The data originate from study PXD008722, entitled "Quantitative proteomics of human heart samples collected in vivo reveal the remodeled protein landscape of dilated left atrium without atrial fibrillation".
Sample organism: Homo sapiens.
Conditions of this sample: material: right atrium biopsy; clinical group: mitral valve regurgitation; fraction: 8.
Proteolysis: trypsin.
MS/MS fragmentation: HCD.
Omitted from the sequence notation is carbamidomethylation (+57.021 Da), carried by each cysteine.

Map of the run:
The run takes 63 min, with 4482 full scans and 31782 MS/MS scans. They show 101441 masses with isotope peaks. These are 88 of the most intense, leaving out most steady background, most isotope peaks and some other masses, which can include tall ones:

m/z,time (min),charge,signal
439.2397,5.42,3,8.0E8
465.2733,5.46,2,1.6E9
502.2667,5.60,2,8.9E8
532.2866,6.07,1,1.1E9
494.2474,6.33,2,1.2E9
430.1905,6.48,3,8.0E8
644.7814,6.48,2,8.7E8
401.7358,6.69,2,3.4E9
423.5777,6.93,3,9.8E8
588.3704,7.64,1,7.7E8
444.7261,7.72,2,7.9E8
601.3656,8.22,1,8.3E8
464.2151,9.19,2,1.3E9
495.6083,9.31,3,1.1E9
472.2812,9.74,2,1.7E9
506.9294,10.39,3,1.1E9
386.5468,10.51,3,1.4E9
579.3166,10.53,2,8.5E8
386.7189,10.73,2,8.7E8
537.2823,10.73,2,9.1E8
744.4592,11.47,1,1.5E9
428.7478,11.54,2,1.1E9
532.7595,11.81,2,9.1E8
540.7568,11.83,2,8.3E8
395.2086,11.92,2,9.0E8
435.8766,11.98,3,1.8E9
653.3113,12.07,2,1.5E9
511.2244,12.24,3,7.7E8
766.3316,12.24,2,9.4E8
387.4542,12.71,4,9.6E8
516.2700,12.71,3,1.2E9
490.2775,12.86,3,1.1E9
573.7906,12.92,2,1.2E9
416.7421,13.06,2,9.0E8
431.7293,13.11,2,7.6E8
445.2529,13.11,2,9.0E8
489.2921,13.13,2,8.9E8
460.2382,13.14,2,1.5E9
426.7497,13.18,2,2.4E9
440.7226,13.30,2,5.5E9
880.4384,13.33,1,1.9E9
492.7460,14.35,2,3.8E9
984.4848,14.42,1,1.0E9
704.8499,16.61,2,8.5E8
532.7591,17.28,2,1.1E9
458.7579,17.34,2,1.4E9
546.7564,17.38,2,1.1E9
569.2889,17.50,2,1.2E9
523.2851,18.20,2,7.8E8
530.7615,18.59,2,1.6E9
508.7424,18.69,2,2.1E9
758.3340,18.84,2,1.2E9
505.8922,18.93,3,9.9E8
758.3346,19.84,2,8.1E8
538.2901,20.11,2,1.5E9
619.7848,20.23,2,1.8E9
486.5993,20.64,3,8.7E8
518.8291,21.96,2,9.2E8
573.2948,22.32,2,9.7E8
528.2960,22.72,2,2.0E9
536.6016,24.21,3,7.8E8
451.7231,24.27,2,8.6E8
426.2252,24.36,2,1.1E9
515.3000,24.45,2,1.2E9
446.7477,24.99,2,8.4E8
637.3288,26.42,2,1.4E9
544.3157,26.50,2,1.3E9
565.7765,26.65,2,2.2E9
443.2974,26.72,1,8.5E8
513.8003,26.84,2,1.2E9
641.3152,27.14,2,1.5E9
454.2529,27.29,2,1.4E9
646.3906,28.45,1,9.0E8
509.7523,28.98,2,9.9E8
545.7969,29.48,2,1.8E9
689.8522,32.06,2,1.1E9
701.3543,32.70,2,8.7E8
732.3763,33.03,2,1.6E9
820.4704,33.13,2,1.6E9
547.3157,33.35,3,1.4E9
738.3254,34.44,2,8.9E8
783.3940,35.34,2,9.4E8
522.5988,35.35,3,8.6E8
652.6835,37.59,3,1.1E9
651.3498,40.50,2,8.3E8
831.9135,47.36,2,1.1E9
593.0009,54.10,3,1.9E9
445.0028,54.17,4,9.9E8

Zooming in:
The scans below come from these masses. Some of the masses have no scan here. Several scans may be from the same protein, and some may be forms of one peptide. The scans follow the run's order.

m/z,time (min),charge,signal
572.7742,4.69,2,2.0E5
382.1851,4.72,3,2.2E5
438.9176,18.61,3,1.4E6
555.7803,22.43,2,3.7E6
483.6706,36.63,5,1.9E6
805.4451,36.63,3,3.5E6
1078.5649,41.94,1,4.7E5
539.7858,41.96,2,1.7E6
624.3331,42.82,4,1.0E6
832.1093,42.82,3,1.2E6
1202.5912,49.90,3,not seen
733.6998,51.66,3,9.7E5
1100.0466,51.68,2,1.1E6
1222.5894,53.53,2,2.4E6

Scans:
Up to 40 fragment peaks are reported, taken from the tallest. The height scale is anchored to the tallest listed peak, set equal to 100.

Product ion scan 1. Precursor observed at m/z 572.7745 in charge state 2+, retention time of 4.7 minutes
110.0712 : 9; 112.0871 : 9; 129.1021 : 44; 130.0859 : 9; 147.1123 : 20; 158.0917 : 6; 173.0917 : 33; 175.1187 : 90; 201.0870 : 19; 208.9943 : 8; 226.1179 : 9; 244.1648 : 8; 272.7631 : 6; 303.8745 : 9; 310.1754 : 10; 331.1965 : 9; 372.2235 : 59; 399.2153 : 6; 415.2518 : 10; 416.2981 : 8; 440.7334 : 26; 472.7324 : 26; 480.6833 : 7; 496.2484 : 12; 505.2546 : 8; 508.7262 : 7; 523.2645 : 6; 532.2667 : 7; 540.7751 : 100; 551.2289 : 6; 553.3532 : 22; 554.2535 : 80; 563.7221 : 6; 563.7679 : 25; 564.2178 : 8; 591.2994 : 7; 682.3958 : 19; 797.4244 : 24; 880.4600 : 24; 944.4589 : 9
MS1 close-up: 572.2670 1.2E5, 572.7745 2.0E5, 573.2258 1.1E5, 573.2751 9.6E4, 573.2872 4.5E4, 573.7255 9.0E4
Marked peaks: 110.0712 -> imm(H), 112.0871 -> imm(R-NH3), 129.1021 -> y1-H2O+, 130.0859 -> y1-NH3+, 147.1123 -> y1+, 173.0917 -> a2+, 201.0870 -> b2+, 399.2153 -> y6++, 416.2981 -> y3+, 440.7334 -> y7-CH4SO++, 472.7324 -> y7++, 540.7751 -> p-CH4SO++, 553.3532 -> y4+, 563.7679 -> p-H2O++, 682.3958 -> y5+, 797.4244 -> y6+, 880.4600 -> y7-CH4SO+, 944.4589 -> y7+
Sequence: AEM[+15.9949]DEHRLK (high)

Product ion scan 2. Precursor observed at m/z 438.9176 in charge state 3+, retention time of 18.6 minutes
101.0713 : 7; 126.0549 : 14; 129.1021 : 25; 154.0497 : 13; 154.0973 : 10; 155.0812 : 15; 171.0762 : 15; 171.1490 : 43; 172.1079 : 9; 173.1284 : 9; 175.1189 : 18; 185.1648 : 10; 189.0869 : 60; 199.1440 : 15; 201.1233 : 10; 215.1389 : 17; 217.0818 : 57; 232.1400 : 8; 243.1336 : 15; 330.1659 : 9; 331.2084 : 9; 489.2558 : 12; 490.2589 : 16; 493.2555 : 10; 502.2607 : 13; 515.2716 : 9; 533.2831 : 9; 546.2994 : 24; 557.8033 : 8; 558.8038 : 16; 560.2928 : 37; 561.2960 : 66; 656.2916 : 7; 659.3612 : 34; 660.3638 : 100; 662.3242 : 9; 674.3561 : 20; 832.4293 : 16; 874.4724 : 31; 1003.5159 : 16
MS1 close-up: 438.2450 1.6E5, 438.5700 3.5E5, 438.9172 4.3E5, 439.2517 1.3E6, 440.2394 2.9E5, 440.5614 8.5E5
Marked peaks: 101.0713 -> imm(Q), 129.1021 -> y1-H2O+, 171.1490 -> a2+, 199.1440 -> b2+, 330.1659 -> int IES, 493.2555 -> y8-H2O++, 502.2607 -> y8++, 546.2994 -> y4+, 558.8038 -> y9++, 674.3561 -> y5+, 874.4724 -> y7+, 1003.5159 -> y8+
Sequence: VVIESLQDRQK (high)

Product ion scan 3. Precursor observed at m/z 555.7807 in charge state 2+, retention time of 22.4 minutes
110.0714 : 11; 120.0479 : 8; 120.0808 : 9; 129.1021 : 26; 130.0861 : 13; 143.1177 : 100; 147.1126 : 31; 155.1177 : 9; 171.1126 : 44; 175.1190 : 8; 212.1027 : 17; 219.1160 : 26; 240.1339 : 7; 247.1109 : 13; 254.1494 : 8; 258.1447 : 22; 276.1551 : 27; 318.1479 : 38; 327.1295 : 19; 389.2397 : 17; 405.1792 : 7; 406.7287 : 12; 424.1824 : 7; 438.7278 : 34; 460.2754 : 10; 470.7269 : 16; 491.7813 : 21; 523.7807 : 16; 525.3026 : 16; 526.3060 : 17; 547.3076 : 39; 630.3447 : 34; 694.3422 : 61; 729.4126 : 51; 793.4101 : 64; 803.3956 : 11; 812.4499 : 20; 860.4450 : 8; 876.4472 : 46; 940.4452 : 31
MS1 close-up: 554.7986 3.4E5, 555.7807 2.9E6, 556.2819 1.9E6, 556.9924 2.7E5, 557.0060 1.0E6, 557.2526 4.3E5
Marked peaks: 129.1021 -> y1-H2O+, 130.0861 -> y1-NH3+, 143.1177 -> a2+, 147.1126 -> y1+, 171.1126 -> b2+, 219.1160 -> int M[+15.9949]V-CO, 247.1109 -> int M[+15.9949]V, 254.1494 -> b3-CH4SO+, 258.1447 -> y2-H2O+, 276.1551 -> y2+, 318.1479 -> b3+, 389.2397 -> y3+, 405.1792 -> int VM[+15.9949]SA, 438.7278 -> y8-CH4SO++, 460.2754 -> y4+, 470.7269 -> y8++, 523.7807 -> p-CH4SO++, 547.3076 -> y5+, 630.3447 -> y6-CH4SO+, 694.3422 -> y6+, 729.4126 -> y7-CH4SO+, 793.4101 -> y7+, 876.4472 -> y8-CH4SO+, 940.4452 -> y8+
Sequence: GLM[+15.9949]VM[+15.9949]SAIEK (high)

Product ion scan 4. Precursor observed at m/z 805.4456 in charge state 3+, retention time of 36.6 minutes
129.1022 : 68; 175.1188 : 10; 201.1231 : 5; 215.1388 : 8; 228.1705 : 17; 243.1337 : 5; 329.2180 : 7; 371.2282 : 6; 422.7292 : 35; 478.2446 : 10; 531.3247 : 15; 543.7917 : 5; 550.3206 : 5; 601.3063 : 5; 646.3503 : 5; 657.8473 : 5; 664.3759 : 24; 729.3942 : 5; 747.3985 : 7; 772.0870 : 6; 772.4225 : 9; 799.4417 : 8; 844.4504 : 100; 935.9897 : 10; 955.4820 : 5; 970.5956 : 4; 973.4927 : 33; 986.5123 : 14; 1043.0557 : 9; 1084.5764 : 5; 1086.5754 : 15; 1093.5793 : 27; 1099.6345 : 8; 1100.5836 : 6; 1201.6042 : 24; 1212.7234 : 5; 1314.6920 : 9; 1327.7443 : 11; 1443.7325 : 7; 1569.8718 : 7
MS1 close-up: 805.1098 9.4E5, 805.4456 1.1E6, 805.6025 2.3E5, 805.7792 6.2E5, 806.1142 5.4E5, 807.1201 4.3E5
Marked peaks: 129.1022 -> y1-H2O+, 201.1231 -> int SL, 215.1388 -> a2+, 243.1337 -> b2+, 422.7292 -> y8++, 478.2446 -> y9-H2O++, 543.7917 -> y10++, 550.3206 -> b9++, 601.3063 -> y11++, 657.8473 -> y12++, 664.3759 -> b11++, 799.4417 -> p-NH3+++, 844.4504 -> y8+, 955.4820 -> y9-H2O+, 973.4927 -> y9+, 1086.5754 -> y10+, 1099.6345 -> b9+, 1201.6042 -> y11+, 1212.7234 -> b10+, 1314.6920 -> y12+, 1327.7443 -> b11+, 1569.8718 -> b13+
Sequence: ELVRKPYVNLDLEAEASLPEK as its M+1 isotope (low); alternatively ELVRKPYVLNDLEAEASLPEK as its M+1 isotope (very low)
The order of two neighbouring residues is in doubt.

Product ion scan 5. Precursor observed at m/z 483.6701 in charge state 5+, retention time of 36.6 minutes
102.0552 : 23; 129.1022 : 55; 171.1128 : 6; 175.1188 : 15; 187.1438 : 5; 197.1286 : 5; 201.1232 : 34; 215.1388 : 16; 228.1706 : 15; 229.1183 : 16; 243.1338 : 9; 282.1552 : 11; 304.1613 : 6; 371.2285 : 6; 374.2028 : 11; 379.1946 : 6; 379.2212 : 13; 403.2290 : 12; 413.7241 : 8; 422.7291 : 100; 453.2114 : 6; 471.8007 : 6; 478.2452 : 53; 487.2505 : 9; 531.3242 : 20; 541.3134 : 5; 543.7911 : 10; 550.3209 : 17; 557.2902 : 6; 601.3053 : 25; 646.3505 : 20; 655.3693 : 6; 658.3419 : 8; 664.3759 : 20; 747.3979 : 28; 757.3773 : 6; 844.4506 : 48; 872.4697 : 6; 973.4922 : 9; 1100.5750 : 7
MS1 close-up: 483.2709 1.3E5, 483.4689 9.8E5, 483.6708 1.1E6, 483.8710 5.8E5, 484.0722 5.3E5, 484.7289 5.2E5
Marked peaks: 102.0552 -> a1+, 129.1022 -> y1-H2O+, 201.1232 -> int SL, 215.1388 -> a2+, 229.1183 -> int DL, 243.1338 -> b2+, 413.7241 -> y8-H2O++, 422.7291 -> y8++, 478.2452 -> y9-H2O++, 487.2505 -> y9++, 543.7911 -> y10++, 601.3053 -> y11++, 655.3693 -> b11-H2O++, 664.3759 -> b11++, 844.4506 -> y8+, 973.4922 -> y9+
Sequence: ELVRKPYVLNDLEAEASLPEK as its M+1 isotope (low)

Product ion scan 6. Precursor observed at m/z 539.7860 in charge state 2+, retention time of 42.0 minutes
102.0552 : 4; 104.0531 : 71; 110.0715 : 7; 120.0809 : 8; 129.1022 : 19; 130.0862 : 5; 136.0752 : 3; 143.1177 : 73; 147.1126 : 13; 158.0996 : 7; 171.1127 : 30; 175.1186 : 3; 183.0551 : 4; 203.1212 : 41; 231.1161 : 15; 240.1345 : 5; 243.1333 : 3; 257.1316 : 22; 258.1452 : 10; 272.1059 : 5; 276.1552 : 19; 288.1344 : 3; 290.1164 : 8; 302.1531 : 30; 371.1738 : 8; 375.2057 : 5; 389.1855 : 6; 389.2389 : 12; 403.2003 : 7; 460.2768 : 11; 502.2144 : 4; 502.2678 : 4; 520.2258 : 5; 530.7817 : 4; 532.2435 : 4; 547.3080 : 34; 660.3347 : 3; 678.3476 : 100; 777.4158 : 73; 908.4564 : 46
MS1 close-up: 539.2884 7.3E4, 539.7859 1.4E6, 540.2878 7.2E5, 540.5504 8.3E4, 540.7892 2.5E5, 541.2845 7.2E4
Against scan 3, this peptide measures about 31.99 Da lighter. The peaks in common include that scan's b2+, y1+, y2+, y3+, y4+ and y5+. Moved by the same mass: scan 3's y8+ to 908.4564.
Marked peaks: 102.0552 -> imm(E), 104.0531 -> imm(M), 129.1022 -> y1-H2O+, 130.0862 -> y1-NH3+, 143.1177 -> a2+, 147.1126 -> y1+, 171.1127 -> b2+, 203.1212 -> int MV-CO, 231.1161 -> int MV, 243.1333 -> int IE, 258.1452 -> y2-H2O+, 272.1059 -> int MSA-H2O, 276.1552 -> y2+, 290.1164 -> int MSA, 302.1531 -> b3+, 389.1855 -> int VMSA, 389.2389 -> y3+, 403.2003 -> int MSAI, 460.2768 -> y4+, 502.2678 -> y9-H2O++, 530.7817 -> p-H2O++, 547.3080 -> y5+, 660.3347 -> y6-H2O+, 678.3476 -> y6+, 777.4158 -> y7+, 908.4564 -> y8+
Sequence: GLMVMSAIEK (high)

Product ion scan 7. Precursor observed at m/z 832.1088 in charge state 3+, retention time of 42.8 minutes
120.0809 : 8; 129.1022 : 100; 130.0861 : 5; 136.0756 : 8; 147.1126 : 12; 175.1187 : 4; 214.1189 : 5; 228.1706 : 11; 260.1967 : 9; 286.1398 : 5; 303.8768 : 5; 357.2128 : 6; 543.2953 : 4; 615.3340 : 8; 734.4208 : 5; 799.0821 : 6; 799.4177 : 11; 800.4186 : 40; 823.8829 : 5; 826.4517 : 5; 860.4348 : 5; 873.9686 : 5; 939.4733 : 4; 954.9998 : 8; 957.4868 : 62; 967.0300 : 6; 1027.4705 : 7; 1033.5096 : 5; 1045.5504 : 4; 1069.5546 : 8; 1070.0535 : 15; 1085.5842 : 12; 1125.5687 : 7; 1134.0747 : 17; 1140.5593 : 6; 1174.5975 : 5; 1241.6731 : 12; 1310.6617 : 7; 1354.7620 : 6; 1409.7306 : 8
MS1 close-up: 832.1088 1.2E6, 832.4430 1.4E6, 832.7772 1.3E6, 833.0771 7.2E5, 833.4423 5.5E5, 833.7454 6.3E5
Marked peaks: 129.1022 -> y1-H2O+, 130.0861 -> y1-NH3+, 136.0756 -> imm(Y), 147.1126 -> y1+, 228.1706 -> b2+, 260.1967 -> y2+, 357.2128 -> b3+, 543.2953 -> y10++, 615.3340 -> y5+, 734.4208 -> y14++, 799.0821 -> y21+++, 799.4177 -> y21+++ 13C, 860.4348 -> y8+, 939.4733 -> y9-H2O+, 954.9998 -> y17++, 957.4868 -> y9+, 1027.4705 -> b8+, 1069.5546 -> y19++, 1070.0535 -> y19++ 13C, 1085.5842 -> y10+, 1125.5687 -> y20-NH3++, 1134.0747 -> y20++, 1140.5593 -> b9+, 1174.5975 -> b21++, 1241.6731 -> y12+, 1310.6617 -> b11+, 1354.7620 -> y13+, 1409.7306 -> b12+
Sequence: VKETQYYDILGVKPSASPEEIK (high)

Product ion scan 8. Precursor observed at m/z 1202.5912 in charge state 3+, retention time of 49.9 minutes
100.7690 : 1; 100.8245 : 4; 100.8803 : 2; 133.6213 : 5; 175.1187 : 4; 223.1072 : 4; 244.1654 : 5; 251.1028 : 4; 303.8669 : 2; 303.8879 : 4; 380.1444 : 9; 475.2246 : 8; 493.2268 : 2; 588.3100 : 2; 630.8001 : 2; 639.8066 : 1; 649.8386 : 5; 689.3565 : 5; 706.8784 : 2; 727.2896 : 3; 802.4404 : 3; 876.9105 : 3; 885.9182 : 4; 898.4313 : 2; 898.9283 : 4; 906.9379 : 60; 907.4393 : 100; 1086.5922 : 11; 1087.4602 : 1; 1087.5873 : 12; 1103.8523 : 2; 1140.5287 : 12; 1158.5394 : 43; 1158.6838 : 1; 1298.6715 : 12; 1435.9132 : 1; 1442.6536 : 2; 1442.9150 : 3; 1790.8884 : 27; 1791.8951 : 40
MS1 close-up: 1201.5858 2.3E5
Marked peaks: none
Sequence: no reliable match

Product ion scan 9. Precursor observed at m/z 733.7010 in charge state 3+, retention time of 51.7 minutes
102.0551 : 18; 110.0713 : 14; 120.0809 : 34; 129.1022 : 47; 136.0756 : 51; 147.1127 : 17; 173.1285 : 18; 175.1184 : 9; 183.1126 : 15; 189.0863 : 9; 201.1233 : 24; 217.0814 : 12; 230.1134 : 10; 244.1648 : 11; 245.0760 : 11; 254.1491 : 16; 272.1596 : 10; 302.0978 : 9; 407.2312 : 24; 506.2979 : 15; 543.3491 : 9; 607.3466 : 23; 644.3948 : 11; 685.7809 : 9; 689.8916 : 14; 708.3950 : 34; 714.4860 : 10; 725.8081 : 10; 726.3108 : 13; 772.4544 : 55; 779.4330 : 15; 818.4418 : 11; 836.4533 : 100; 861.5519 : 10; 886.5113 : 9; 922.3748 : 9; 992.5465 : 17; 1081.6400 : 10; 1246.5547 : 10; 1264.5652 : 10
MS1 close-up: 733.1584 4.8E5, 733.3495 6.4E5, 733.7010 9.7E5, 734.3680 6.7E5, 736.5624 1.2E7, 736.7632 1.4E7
Marked peaks: 102.0551 -> imm(E), 129.1022 -> y1-H2O+, 147.1127 -> y1+, 173.1285 -> a2+, 183.1126 -> b2-H2O+, 189.0863 -> int ST, 201.1233 -> b2+, 217.0814 -> int ED-CO, 230.1134 -> int SAA, 244.1648 -> a3+, 245.0760 -> int ED, 254.1491 -> b3-H2O+, 272.1596 -> b3+, 302.0978 -> int DEG, 407.2312 -> y3+, 506.2979 -> y4+, 543.3491 -> y5-CH4SO+, 607.3466 -> y5+, 644.3948 -> y6-CH4SO+, 708.3950 -> y6+, 772.4544 -> y8-CH4SO+, 779.4330 -> y7+, 818.4418 -> y8-H2O+, 836.4533 -> y8+, 992.5465 -> y10+, 1246.5547 -> b12-H2O+, 1264.5652 -> b12+
Sequence: LSAASTW[+3.9949]LEDEGVGATTVM[+15.9949]LK (medium)

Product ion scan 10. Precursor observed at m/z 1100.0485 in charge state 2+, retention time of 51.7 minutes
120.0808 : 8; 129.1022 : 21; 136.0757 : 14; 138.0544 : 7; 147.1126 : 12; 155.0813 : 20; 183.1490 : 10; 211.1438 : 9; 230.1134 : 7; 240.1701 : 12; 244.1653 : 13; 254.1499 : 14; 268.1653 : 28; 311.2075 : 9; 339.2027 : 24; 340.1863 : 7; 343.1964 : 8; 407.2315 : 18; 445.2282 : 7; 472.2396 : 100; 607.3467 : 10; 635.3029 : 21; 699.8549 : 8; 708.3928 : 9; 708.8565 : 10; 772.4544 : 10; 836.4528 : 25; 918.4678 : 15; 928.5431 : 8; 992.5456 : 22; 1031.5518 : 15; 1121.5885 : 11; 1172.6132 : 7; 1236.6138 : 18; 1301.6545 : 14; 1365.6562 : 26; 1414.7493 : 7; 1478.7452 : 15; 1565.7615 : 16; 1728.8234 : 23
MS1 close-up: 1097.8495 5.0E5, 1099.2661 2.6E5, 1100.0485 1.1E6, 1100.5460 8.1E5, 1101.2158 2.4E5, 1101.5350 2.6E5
Marked peaks: 129.1022 -> y1-H2O+, 147.1126 -> y1+, 230.1134 -> int SAA, 244.1653 -> a3+, 254.1499 -> b3-H2O+, 343.1964 -> b4+, 407.2315 -> y3+, 607.3467 -> y5+, 708.3928 -> y6+, 772.4544 -> y8-CH4SO+, 836.4528 -> y8+, 928.5431 -> y10-CH4SO+, 992.5456 -> y10+, 1121.5885 -> y11+, 1172.6132 -> y12-CH4SO+, 1236.6138 -> y12+, 1301.6545 -> y13-CH4SO+, 1365.6562 -> y13+, 1414.7493 -> y14-CH4SO+, 1478.7452 -> y14+
Sequence: LSAASTW[+3.9949]LEDEGVGATTVM[+15.9949]LK (fairly high)

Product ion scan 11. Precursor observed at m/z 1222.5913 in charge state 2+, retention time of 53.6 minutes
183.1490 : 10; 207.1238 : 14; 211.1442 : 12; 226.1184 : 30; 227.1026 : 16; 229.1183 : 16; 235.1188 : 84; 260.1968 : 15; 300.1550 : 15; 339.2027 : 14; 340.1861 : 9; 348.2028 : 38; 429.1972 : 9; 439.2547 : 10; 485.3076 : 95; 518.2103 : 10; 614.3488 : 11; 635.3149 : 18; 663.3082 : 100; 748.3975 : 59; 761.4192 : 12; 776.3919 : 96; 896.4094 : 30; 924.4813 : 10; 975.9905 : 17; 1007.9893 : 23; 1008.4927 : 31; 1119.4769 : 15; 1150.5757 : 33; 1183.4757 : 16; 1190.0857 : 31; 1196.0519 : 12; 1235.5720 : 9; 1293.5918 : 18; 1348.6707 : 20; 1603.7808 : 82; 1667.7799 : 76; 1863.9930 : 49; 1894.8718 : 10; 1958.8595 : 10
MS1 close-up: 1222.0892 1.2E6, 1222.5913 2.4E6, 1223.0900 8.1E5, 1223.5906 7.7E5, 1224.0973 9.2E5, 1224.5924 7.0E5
Marked peaks: 183.1490 -> int IP-CO, 207.1238 -> int PH-CO, 211.1442 -> int IP, 226.1184 -> int PQ, 227.1026 -> int EP, 229.1183 -> b2+, 235.1188 -> int PH, 260.1968 -> y2+, 300.1550 -> b3+, 339.2027 -> int PQI, 348.2028 -> int PHI, 429.1972 -> b4+, 485.3076 -> y4+, 518.2103 -> int PCLM[+15.9949], 614.3488 -> y5+, 635.3149 -> a6+, 663.3082 -> b6+, 748.3975 -> a7+, 761.4192 -> y6+, 776.3919 -> b7+, 924.4813 -> y7+, 975.9905 -> y16-CH4SO++, 1007.9893 -> y16++, 1008.4927 -> y16++ 13C, 1150.5757 -> y9+, 1190.0857 -> p-CH4SO++, 1293.5918 -> b11+, 1603.7808 -> y13-CH4SO+, 1667.7799 -> y13+, 1894.8718 -> b16-CH4SO+, 1958.8595 -> b16+
Sequence: DIAEPHIPCLM[+15.9949]PEYFEPQIK as its M+1 isotope (high)

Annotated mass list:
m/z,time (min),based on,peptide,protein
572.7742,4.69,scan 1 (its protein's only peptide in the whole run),AEM[+15.9949]DEHRLK,TAOK3 (rests on one peptide)
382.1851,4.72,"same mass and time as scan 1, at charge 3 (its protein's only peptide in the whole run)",AEM[+15.9949]DEHRLK,TAOK3 (rests on one peptide)
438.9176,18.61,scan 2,VVIESLQDRQK,COL14A1
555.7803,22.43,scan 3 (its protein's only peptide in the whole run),GLM[+15.9949]VM[+15.9949]SAIEK,NUBPL (rests on one peptide)
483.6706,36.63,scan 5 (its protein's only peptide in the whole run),ELVRKPYVLNDLEAEASLPEK as its M+1 isotope (uncertain),"NOP16, if the peptide is right (rests on one peptide)"
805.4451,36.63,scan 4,ELVRKPYVNLDLEAEASLPEK as its M+1 isotope (uncertain),-
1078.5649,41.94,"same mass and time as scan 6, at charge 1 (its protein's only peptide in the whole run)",GLMVMSAIEK,NUBPL (rests on one peptide)
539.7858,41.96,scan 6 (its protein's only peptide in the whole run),GLMVMSAIEK,NUBPL (rests on one peptide)
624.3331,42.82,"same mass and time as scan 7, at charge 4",VKETQYYDILGVKPSASPEEIK,DNAJA4
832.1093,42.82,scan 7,VKETQYYDILGVKPSASPEEIK,DNAJA4
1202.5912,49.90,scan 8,unknown,-
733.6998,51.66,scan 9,LSAASTW[+3.9949]LEDEGVGATTVM[+15.9949]LK (uncertain),"HYOU1, if the peptide is right"
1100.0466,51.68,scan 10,LSAASTW[+3.9949]LEDEGVGATTVM[+15.9949]LK,HYOU1
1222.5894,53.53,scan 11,DIAEPHIPCLM[+15.9949]PEYFEPQIK as its M+1 isotope,PTCD3